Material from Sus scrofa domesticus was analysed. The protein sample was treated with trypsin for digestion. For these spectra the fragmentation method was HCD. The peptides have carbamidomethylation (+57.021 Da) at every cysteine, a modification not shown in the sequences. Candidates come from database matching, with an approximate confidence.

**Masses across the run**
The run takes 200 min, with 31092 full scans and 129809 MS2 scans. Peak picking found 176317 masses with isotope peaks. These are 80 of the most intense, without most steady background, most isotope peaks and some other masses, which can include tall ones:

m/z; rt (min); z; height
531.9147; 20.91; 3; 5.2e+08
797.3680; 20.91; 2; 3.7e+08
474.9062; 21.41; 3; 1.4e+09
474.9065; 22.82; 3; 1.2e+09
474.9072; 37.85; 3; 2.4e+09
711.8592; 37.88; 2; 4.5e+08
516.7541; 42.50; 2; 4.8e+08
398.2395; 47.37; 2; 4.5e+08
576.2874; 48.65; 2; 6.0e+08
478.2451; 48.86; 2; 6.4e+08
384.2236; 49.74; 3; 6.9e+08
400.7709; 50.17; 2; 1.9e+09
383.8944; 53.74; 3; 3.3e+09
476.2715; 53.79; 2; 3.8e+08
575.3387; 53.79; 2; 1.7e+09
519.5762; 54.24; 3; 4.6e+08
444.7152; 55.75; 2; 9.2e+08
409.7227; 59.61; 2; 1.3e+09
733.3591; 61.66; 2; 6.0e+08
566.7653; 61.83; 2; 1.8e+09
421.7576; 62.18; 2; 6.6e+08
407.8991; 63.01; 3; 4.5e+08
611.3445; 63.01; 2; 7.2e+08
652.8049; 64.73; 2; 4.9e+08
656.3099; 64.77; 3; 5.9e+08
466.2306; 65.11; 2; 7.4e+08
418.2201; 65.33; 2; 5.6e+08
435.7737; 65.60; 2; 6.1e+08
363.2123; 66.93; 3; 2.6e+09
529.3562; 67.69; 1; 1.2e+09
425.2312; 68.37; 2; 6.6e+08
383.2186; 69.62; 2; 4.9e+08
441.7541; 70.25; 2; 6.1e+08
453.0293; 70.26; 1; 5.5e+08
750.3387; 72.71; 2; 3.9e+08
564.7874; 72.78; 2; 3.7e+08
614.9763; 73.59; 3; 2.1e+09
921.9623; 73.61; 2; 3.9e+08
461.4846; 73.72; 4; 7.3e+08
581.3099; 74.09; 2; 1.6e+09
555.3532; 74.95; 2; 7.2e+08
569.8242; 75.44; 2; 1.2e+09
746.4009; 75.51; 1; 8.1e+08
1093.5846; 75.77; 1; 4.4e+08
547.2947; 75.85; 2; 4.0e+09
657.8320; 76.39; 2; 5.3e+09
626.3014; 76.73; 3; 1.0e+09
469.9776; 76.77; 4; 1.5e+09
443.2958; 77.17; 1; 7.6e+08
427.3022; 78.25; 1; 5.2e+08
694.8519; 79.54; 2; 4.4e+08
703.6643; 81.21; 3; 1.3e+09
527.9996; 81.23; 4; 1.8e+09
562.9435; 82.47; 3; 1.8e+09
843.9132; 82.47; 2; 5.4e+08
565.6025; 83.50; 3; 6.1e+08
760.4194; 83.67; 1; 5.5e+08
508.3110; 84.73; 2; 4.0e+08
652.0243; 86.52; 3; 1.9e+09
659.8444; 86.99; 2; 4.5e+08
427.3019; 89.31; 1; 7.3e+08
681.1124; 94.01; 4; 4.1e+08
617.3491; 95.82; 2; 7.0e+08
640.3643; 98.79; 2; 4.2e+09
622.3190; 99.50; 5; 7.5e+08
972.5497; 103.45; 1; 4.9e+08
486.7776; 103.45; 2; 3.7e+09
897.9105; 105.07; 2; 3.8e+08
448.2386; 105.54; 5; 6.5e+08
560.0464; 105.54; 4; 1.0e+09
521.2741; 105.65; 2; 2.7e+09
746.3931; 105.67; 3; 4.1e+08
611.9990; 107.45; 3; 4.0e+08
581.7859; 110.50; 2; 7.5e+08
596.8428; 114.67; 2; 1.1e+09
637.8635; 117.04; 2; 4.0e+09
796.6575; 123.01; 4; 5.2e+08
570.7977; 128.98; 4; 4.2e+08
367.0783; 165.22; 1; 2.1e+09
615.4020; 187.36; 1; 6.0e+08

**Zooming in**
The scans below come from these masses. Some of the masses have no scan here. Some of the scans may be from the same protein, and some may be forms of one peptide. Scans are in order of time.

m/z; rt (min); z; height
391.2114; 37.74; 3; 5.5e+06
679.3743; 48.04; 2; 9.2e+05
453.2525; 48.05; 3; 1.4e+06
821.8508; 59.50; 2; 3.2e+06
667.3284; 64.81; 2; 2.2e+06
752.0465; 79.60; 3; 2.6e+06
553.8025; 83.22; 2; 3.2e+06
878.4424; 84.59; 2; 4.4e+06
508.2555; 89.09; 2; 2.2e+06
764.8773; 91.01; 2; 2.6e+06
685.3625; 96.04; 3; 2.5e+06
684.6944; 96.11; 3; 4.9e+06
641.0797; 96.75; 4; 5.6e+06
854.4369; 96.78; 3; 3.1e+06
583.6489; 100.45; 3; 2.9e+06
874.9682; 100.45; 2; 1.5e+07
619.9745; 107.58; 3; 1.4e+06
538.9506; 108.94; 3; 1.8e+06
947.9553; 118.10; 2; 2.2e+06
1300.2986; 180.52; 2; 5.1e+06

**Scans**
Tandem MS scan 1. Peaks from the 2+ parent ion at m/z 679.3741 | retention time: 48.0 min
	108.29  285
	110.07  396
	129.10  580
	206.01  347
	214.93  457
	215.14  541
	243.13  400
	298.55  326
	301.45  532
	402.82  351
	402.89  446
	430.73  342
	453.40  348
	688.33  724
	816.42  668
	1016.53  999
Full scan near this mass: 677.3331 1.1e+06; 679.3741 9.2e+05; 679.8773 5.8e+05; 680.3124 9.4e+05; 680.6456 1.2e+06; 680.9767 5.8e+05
Best hit: ELVSLKQEQQR
ID confidence: 90%
Protein: Cytoskeleton-associated protein 4 (A0A480YZR2)
Marked peaks: y5 = 688.33; y6 = 816.42; y8 = 1016.53; b2 = 243.13; a2 = 215.14

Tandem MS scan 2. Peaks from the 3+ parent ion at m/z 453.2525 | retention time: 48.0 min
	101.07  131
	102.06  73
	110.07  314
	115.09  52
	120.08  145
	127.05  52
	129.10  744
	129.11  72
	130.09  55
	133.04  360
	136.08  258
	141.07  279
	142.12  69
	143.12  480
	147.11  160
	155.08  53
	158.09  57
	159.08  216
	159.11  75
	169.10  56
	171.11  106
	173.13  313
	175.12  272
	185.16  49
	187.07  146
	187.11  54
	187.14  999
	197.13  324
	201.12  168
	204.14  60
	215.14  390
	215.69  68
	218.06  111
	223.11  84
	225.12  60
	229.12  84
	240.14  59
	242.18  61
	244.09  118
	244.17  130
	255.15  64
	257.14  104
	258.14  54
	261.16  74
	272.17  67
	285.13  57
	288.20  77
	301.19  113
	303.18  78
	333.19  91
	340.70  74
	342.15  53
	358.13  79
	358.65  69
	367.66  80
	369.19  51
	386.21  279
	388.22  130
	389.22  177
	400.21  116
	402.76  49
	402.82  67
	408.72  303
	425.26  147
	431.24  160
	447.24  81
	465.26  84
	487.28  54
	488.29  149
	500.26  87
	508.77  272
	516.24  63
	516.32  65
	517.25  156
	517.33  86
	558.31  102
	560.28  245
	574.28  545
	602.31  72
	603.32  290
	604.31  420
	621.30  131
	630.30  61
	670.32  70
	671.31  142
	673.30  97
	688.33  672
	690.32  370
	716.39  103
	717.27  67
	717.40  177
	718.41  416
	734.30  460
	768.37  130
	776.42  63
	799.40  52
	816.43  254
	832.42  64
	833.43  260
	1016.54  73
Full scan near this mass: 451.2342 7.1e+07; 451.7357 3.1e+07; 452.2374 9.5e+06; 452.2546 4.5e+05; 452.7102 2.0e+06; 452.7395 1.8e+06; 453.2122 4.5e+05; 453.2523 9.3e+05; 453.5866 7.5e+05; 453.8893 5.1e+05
The same neutral mass as scan 1, in a different charge state and at about the same time. Shared peaks include that scan's y5, y6 and y8.
Best hit: ELVSLKQEQQR
ID confidence: 99%
Protein: Cytoskeleton-associated protein 4 (A0A480YZR2)
Marked peaks: y1 = 175.12; y2 = 303.18; y3 = 431.24; y4 = 560.28; y5 = 688.33; y6 = 816.43; y6²⁺ = 408.72; y7²⁺ = 465.26; y8 = 1016.54; y8²⁺ = 508.77; y9²⁺ = 558.31; y1-NH3 = 158.09; y5-H2O = 670.32; y5-NH3 = 671.31; y6-NH3 = 799.40; y6-NH3²⁺ = 400.21; y8-NH3²⁺ = 500.26; b2-H2O = 225.12; a1 = 102.06; a2 = 215.14; Imm-Q = 101.07; Imm-R = 129.11

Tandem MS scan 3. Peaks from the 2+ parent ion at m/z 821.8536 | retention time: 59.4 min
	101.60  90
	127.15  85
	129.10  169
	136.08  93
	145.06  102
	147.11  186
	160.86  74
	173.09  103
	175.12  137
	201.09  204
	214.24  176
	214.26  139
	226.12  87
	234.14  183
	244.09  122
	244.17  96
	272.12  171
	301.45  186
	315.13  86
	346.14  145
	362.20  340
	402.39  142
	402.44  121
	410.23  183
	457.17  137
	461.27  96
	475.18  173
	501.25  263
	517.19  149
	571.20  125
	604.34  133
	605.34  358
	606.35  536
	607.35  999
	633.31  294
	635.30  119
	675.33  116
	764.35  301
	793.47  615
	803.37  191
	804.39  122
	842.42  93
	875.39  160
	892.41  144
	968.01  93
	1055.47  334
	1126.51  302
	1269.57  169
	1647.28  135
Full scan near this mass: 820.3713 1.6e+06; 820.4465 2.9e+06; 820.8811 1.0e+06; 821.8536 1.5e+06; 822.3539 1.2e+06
Best hit: SGENEAYQMGDVSQK
ID confidence: 99%
Protein: Single-stranded DNA-binding protein (SSBP1, A0A8D1Z1T2)
Marked peaks: y1 = 147.11; y3 = 362.20; y6 = 633.31; y7 = 764.35; y8 = 892.41; y9 = 1055.47; y10 = 1126.51; b2 = 145.06; b5 = 517.19; y1-H2O = 129.10; y8-NH3 = 875.39; internal GDV = 272.12; internal NEA = 315.13; Imm-Y = 136.08

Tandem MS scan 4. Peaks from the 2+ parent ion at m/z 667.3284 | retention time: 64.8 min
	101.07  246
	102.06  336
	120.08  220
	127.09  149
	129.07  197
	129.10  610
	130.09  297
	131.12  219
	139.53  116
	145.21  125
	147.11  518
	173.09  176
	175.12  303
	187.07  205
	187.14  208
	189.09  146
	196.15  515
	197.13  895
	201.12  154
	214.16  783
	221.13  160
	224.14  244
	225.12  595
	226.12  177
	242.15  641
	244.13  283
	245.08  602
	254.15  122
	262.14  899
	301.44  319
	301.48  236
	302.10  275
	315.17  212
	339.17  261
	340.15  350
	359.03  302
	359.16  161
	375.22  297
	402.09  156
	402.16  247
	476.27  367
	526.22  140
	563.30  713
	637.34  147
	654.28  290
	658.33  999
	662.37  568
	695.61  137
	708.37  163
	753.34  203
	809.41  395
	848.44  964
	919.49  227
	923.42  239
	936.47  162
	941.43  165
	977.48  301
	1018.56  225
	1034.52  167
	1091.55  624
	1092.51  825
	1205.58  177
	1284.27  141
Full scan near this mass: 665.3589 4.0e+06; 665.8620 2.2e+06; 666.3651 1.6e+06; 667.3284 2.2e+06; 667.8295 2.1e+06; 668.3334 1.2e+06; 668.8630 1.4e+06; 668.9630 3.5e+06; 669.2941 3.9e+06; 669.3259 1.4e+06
Best hit: QLDEGEVSTIDK
ID confidence: 99%
Protein: Prolyl 4-hydroxylase subunit alpha-1 (A0A8D0IID7)
Marked peaks: y1 = 147.11; y2 = 262.14; y3 = 375.22; y4 = 476.27; y5 = 563.30; y6 = 662.37; y8 = 848.44; y9 = 977.48; y10 = 1092.51; y11 = 1205.58; b2 = 242.15; y1-H2O = 129.10; y1-NH3 = 130.09; y2-H2O = 244.13; b2-H2O = 224.14; b2-NH3 = 225.12; b3-H2O = 339.17; b3-NH3 = 340.15; b5-NH3 = 526.22; b6-H2O = 654.28; b7-H2O = 753.34; b9-H2O = 941.43; a1 = 101.07; a2 = 214.16; precursor-H2O²⁺ = 658.33; internal EG = 187.07; internal DE = 245.08; internal DEG = 302.10; Imm-E = 102.06
Likely also present: LQGPQTAAEVYR/2 at m/z 666.85, with y1 = 175.12; y6 = 708.37; y7 = 809.41; y9 = 1034.52; y10 = 1091.55

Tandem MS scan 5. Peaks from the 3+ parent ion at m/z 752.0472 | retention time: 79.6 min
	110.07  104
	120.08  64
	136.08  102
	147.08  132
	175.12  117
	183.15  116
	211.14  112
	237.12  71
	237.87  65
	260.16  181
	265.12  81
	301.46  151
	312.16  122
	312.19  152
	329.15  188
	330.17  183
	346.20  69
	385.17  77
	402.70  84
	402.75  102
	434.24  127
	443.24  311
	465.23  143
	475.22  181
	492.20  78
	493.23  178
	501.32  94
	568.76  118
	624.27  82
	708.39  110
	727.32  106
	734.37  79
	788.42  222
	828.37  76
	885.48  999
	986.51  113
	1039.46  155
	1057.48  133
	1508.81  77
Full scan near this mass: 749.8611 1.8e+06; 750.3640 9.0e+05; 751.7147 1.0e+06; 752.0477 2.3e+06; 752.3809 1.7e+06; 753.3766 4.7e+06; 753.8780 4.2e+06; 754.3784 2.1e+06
Best hit: GAQADHFTQTPLTPGTEVQVR as its M+1 isotope
ID confidence: 90%
Protein: Alanyl-tRNA editing protein Aarsd1 (AARSD1, A0A8D0IA68)
Marked peaks: y1 = 175.12; y4 = 501.32; y7 = 788.42; y8 = 885.48; y8²⁺ = 443.24; y9 = 986.51; b7 = 727.32; b8 = 828.37; b10 = 1057.48; y8-H2O²⁺ = 434.24; y14-H2O = 1508.81; b10-H2O = 1039.46; b11-H2O²⁺ = 568.76; internal PL-CO = 183.15; internal PL = 211.14; internal TEV-H2O = 312.16; internal TPL = 312.19; internal TEV = 330.17; internal PGTE = 385.17; Imm-H = 110.07; Imm-F = 120.08

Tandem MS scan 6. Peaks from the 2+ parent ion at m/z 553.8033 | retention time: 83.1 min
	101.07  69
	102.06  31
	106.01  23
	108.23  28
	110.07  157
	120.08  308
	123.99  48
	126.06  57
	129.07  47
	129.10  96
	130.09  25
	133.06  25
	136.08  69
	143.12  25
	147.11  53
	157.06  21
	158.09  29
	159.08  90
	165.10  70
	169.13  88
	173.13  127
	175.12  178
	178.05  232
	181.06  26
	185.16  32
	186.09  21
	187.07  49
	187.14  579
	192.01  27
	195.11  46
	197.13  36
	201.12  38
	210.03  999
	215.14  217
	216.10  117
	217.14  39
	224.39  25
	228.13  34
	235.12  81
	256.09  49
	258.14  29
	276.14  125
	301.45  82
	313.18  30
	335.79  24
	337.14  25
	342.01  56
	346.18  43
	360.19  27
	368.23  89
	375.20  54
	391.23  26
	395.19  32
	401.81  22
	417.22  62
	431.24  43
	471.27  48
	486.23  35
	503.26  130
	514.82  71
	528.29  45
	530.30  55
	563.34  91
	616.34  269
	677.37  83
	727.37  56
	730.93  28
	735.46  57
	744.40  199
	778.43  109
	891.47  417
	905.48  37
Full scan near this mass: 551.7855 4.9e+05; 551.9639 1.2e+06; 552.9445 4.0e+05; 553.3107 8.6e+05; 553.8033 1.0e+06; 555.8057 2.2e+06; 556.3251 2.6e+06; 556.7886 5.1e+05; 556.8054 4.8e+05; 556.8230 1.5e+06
Best hit: TNLTFLAGNR
ID confidence: 95%
Protein: Alanyl-tRNA editing protein Aarsd1 (AARSD1, A0A8D0IA68)
Marked peaks: y1 = 175.12; y3 = 346.18; y4 = 417.22; y5 = 530.30; y6 = 677.37; y7 = 778.43; b2 = 216.10; y1-NH3 = 158.09; b7-NH3 = 744.40; Imm-F = 120.08
Likely also present: TLFQIQAER/2 at m/z 553.30, with b2 = 215.14; y3 = 375.20; y4 = 503.26; y5 = 616.34; y7 = 891.47

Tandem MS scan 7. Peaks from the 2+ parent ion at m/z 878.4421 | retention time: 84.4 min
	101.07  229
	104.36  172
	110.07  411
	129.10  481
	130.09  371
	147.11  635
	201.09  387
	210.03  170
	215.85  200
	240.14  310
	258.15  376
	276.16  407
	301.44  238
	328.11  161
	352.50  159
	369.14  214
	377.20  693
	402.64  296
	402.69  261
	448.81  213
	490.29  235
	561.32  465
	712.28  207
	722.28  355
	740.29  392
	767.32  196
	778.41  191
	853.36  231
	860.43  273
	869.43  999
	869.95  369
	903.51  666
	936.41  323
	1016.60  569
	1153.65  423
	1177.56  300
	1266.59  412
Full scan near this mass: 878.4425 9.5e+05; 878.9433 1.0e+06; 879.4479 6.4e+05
Best hit: EAADSEHLTLQALTEK
ID confidence: 99%
Protein: Cytoskeleton-associated protein 4 (A0A480YZR2)
Marked peaks: y1 = 147.11; y2 = 276.16; y3 = 377.20; y4 = 490.29; y5 = 561.32; y8 = 903.51; y9 = 1016.60; y10 = 1153.65; y14²⁺ = 778.41; b2 = 201.09; b7 = 740.29; b8 = 853.36; b12 = 1266.59; y1-H2O = 129.10; y1-NH3 = 130.09; y2-H2O = 258.15; b4-H2O = 369.14; b7-H2O = 722.28; b9-H2O = 936.41; b11-H2O = 1177.56; precursor-H2O²⁺ = 869.43; Imm-Q = 101.07; Imm-H = 110.07

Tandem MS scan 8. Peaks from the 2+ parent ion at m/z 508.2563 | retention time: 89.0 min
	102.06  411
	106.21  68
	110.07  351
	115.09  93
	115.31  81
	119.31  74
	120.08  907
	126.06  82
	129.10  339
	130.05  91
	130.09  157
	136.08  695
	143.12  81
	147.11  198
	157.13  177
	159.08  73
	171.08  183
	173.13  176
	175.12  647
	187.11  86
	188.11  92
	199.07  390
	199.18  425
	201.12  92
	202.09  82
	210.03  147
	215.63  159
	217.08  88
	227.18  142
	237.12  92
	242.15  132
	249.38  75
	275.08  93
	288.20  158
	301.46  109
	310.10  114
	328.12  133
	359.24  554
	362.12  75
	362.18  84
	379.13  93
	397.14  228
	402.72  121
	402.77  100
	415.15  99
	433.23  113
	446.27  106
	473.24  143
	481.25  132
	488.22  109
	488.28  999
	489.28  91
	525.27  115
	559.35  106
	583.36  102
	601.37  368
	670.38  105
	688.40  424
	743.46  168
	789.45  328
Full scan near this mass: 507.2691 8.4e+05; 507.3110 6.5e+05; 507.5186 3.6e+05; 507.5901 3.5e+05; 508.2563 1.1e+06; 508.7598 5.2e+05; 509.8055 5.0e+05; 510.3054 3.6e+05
Best hit: (pyro)-QSESLEALR
ID confidence: 99%
Protein: Cytoskeleton-associated protein 4 (A0A480YZR2)
Marked peaks: y1 = 175.12; y2 = 288.20; y3 = 359.24; y4 = 488.28; y5 = 601.37; y6 = 688.40; b2 = 199.07; b3 = 328.12; b4 = 415.15; y5-H2O = 583.36; y6-H2O = 670.38; b3-H2O = 310.10; b4-H2O = 397.14; a2 = 171.08; Imm-E = 102.06

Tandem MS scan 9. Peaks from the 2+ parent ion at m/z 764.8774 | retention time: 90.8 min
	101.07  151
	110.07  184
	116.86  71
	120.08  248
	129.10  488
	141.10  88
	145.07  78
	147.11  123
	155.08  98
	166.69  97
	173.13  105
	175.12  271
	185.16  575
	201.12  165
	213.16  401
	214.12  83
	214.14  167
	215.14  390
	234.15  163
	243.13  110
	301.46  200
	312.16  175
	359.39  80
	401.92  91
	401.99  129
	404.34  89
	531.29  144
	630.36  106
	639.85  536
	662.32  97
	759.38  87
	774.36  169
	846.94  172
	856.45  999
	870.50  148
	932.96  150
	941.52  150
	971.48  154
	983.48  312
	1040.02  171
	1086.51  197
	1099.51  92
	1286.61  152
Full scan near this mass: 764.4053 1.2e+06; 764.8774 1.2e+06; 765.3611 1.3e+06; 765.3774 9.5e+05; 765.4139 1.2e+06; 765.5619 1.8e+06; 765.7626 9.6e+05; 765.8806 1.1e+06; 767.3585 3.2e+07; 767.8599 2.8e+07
Best hit: ELSLDDPEVEQVR
ID confidence: 99%
Protein: Alanyl-tRNA editing protein Aarsd1 (AARSD1, A0A8D0IA68)
Marked peaks: y1 = 175.12; y4 = 531.29; y5 = 630.36; y7 = 856.45; y8 = 971.48; y9 = 1086.51; y11 = 1286.61; b2 = 243.13; b3-H2O = 312.16; a2 = 215.14; Imm-Q = 101.07

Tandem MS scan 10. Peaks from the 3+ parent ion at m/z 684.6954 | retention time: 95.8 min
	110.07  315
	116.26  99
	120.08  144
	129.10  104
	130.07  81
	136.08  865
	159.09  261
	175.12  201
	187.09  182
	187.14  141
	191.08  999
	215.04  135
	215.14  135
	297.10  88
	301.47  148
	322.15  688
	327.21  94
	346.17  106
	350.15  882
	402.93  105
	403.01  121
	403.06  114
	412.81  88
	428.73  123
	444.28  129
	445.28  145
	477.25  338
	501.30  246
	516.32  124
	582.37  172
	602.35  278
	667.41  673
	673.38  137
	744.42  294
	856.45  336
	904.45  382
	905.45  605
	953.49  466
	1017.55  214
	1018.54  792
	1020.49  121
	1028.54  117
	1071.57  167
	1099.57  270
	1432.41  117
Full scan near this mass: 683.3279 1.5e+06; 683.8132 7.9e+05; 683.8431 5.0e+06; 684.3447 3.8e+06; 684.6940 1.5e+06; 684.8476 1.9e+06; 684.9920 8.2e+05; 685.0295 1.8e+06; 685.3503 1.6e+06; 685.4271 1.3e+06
Best hit: TLLDRDAATAAPPQDLLDR
ID confidence: 90%
Protein: Cytoskeleton-associated protein 4 (A0A480YZR2)
Marked peaks: y1 = 175.12; y4 = 516.32; y8 = 953.49; y8²⁺ = 477.25; b2 = 215.14; b8 = 856.45; b8²⁺ = 428.73; b10 = 1028.54; b11 = 1099.57; a2 = 187.14; a11 = 1071.57
Likely also present: YWLCAATGPSIK/2 at m/z 683.84, with b2 = 350.15; y5 = 501.30; y6 = 602.35; y7 = 673.38; y8 = 744.42; y9 = 904.45

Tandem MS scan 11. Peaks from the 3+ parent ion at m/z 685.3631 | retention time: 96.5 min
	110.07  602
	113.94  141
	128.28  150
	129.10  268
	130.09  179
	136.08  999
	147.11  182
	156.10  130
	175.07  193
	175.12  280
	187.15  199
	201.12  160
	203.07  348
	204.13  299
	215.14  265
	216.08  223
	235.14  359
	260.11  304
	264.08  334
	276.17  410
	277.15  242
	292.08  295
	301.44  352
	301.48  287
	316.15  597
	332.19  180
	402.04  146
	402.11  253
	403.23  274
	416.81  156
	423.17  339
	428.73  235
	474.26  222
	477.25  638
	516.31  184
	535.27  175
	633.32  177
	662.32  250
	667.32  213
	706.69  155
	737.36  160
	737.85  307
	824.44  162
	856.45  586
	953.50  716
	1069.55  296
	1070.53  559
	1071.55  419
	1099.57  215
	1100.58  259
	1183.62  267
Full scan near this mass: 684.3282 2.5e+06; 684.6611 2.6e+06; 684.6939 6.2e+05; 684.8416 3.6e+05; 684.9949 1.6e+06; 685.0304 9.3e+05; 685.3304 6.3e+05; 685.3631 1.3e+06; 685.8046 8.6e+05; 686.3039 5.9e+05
Best hit: TLLDRDAATAAPPQDLLDR as its M+2 isotope
ID confidence: 90%
Protein: Cytoskeleton-associated protein 4 (A0A480YZR2)
Marked peaks: y1 = 175.12; y3 = 403.23; y4 = 516.31; y8 = 953.50; y8²⁺ = 477.25; b2 = 215.14; b8 = 856.45; b8²⁺ = 428.73; b11 = 1099.57; a2 = 187.15; b11 isotope = 1100.58

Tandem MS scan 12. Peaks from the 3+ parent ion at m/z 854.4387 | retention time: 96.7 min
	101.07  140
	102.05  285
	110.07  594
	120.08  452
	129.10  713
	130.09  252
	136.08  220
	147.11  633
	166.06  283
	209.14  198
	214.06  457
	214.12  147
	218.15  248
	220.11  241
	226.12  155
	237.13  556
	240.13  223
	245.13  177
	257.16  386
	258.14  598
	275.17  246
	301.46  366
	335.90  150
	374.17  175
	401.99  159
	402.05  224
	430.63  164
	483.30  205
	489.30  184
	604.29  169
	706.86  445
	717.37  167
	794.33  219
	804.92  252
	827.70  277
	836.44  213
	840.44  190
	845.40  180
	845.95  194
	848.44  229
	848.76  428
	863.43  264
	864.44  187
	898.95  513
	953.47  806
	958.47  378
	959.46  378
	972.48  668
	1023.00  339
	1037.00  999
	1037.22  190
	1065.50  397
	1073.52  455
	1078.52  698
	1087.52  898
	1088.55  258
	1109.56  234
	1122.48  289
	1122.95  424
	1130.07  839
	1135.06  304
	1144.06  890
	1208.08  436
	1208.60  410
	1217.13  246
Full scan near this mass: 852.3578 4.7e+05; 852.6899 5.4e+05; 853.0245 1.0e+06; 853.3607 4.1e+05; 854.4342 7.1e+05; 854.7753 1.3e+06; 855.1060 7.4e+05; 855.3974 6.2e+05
Best hit: AAALRPEEDGVFRPSEAFETLQK
ID confidence: 99%
Protein: Cytoskeleton-associated protein 4 (A0A480YZR2)
Marked peaks: y1 = 147.11; y2 = 275.17; y4 = 489.30; y7 = 836.44; y14²⁺ = 804.92; b3 = 214.12; b5 = 483.30; b9 = 953.47; b11 = 1109.56; b13²⁺ = 706.86; b16²⁺ = 863.43; b17²⁺ = 898.95; b18²⁺ = 972.48; b19²⁺ = 1037.00; b20²⁺ = 1087.52; b21²⁺ = 1144.06; b22²⁺ = 1208.08; y1-H2O = 129.10; y1-NH3 = 130.09; y2-H2O = 257.16; y2-NH3 = 258.14; b20-H2O²⁺ = 1078.52; b21-H2O²⁺ = 1135.06; precursor-H2O³⁺ = 848.44; precursor-NH3³⁺ = 848.76; Imm-Q = 101.07; Imm-E = 102.05; Imm-F = 120.08

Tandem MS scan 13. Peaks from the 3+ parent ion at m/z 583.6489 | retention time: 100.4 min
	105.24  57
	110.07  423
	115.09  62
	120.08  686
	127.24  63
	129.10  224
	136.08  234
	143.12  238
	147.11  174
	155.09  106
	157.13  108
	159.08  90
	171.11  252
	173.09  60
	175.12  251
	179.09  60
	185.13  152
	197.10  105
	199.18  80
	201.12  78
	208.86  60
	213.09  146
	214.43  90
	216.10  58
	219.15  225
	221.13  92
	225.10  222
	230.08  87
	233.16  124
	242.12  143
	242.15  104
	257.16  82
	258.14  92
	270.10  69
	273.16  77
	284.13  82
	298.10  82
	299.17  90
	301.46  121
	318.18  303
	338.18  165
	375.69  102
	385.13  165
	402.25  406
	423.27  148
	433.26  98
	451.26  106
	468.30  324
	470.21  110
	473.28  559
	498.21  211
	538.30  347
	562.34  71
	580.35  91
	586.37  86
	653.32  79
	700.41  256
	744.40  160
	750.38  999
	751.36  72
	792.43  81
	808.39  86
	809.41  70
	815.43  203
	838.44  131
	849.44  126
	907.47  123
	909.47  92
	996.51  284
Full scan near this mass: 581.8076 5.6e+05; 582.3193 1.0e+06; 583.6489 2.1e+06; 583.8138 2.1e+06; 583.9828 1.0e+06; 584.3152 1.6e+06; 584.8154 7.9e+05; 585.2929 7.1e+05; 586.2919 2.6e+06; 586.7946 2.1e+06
Best hit: LAGLGPAPDAADGGLAGAVR
ID confidence: 99%
Protein: Cytoskeleton-associated protein 4 (A0A480YZR2)
Marked peaks: y1 = 175.12; y4 = 402.25; y5 = 473.28; y6 = 586.37; y8 = 700.41; y9 = 815.43; b2 = 185.13; b3 = 242.15; b7 = 580.35; b9 = 792.43; y2-NH3 = 257.16; y19-H2O²⁺ = 809.41; b7-H2O = 562.34; a2 = 157.13; internal DGG = 230.08; internal APD = 284.13; internal AGLG = 299.17

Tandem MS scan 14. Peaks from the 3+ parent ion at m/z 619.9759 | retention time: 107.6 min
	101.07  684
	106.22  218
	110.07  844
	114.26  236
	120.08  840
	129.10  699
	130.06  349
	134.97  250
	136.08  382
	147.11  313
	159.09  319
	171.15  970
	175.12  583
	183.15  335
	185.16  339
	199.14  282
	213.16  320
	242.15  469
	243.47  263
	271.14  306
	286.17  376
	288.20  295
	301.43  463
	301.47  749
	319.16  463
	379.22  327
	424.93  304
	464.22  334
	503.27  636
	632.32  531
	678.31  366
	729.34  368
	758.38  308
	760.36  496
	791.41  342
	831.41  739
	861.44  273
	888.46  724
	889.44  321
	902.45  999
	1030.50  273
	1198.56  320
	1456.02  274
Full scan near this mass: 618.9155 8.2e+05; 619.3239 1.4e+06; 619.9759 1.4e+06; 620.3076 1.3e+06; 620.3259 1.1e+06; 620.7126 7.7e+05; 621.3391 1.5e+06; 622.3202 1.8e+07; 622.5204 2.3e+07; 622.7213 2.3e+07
Best hit: LQSVEDGVQAAQEAWAR
ID confidence: 99%
Protein: Cytoskeleton-associated protein 4 (A0A480YZR2)
Marked peaks: y1 = 175.12; y4 = 503.27; y5 = 632.32; y6 = 760.36; y7 = 831.41; y8 = 902.45; y9 = 1030.50; b2 = 242.15; b7 = 729.34; internal QAA = 271.14; Imm-Q = 101.07; Imm-W = 159.09

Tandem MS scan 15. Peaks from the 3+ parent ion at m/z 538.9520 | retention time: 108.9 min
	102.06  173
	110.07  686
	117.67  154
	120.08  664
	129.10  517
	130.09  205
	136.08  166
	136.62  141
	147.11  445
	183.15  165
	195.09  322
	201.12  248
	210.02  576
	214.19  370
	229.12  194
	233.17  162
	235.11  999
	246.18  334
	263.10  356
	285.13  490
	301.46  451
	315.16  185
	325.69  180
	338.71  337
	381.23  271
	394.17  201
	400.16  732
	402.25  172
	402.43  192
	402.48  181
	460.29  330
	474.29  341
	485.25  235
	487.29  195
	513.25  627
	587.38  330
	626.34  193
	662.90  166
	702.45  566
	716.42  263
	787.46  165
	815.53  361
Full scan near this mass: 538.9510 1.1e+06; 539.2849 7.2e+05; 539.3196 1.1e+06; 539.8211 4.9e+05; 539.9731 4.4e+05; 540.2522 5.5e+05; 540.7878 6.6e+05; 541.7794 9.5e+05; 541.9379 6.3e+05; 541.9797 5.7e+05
Best hit: FHDIISDAEIDIVK
ID confidence: 99%
Protein: Prolyl 4-hydroxylase subunit alpha-1 (A0A8D0IID7)
Marked peaks: y1 = 147.11; y2 = 246.18; y4 = 474.29; y5 = 587.38; y6 = 716.42; y7 = 787.46; b2 = 285.13; b3 = 400.16; b4 = 513.25; b5 = 626.34; y1-H2O = 129.10; y1-NH3 = 130.09; a4 = 485.25; Imm-E = 102.06; Imm-H = 110.07; Imm-F = 120.08

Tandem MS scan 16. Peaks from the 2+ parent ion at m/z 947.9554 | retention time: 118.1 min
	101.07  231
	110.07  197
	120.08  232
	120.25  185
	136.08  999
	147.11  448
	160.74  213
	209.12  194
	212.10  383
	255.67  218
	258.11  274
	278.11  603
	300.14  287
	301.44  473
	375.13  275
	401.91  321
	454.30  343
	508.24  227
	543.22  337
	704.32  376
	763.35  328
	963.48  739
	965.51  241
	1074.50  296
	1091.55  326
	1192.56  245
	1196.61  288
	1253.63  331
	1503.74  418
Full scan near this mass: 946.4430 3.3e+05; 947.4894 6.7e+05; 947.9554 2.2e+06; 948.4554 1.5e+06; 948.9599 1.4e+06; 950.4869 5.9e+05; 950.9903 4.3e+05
Best hit: YNNPAMLQSIDQEMLK
ID confidence: 90%
Protein: COP9 signalosome complex subunit 3 (A0A480PTM7)
Marked peaks: y1 = 147.11; y8 = 963.48; y9 = 1091.55; y13 = 1503.74; b2 = 278.11; y9-NH3 = 1074.50; b3-NH3 = 375.13; b5-NH3 = 543.22; internal NP = 212.10; internal QE = 258.11; internal PAM = 300.14; Imm-Q = 101.07; Imm-Y = 136.08

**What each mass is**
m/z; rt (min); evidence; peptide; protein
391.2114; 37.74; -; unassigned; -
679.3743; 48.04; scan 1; ELVSLKQEQQR; Cytoskeleton-associated protein 4 (A0A480YZR2)
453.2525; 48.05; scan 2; ELVSLKQEQQR; Cytoskeleton-associated protein 4 (A0A480YZR2)
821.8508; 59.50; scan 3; SGENEAYQMGDVSQK; SSBP1
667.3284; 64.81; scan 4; QLDEGEVSTIDK; Prolyl 4-hydroxylase subunit alpha-1 (A0A8D0IID7)
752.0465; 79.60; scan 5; GAQADHFTQTPLTPGTEVQVR as its M+1 isotope; AARSD1
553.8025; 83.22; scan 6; TNLTFLAGNR; AARSD1
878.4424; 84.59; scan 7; EAADSEHLTLQALTEK; Cytoskeleton-associated protein 4 (A0A480YZR2)
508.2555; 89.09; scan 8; (pyro)-QSESLEALR; Cytoskeleton-associated protein 4 (A0A480YZR2)
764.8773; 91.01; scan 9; ELSLDDPEVEQVR; AARSD1
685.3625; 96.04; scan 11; TLLDRDAATAAPPQDLLDR as its M+2 isotope; Cytoskeleton-associated protein 4 (A0A480YZR2)
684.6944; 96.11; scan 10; TLLDRDAATAAPPQDLLDR; Cytoskeleton-associated protein 4 (A0A480YZR2)
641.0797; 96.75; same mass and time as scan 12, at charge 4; AAALRPEEDGVFRPSEAFETLQK; Cytoskeleton-associated protein 4 (A0A480YZR2)
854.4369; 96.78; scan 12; AAALRPEEDGVFRPSEAFETLQK; Cytoskeleton-associated protein 4 (A0A480YZR2)
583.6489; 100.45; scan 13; LAGLGPAPDAADGGLAGAVR; Cytoskeleton-associated protein 4 (A0A480YZR2)
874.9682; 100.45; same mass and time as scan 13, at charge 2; LAGLGPAPDAADGGLAGAVR; Cytoskeleton-associated protein 4 (A0A480YZR2)
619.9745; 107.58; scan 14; LQSVEDGVQAAQEAWAR; Cytoskeleton-associated protein 4 (A0A480YZR2)
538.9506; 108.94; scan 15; FHDIISDAEIDIVK; Prolyl 4-hydroxylase subunit alpha-1 (A0A8D0IID7)
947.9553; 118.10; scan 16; YNNPAMLQSIDQEMLK; COP9 signalosome complex subunit 3 (A0A480PTM7)
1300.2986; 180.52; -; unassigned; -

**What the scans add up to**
- Scans 1, 2, 7, 8, 10, 11, 12, 13 and 14: 7 peptides of Cytoskeleton-associated protein 4 (A0A480YZR2). These scans cover residues 318-328, 331-346, 373-395, 404-429, 446-465 and 504-522 of its 592 residues.
- Scans 4 and 15: 2 peptides of Prolyl 4-hydroxylase subunit alpha-1 (A0A8D0IID7). These scans cover residues 193-204 and 340-353 of its 534 residues.
- Scans 5, 6 and 9: 3 peptides of Alanyl-tRNA editing protein Aarsd1 (AARSD1, A0A8D0IA68). These scans cover residues 76-96, 172-184 and 236-245 of its 412 residues.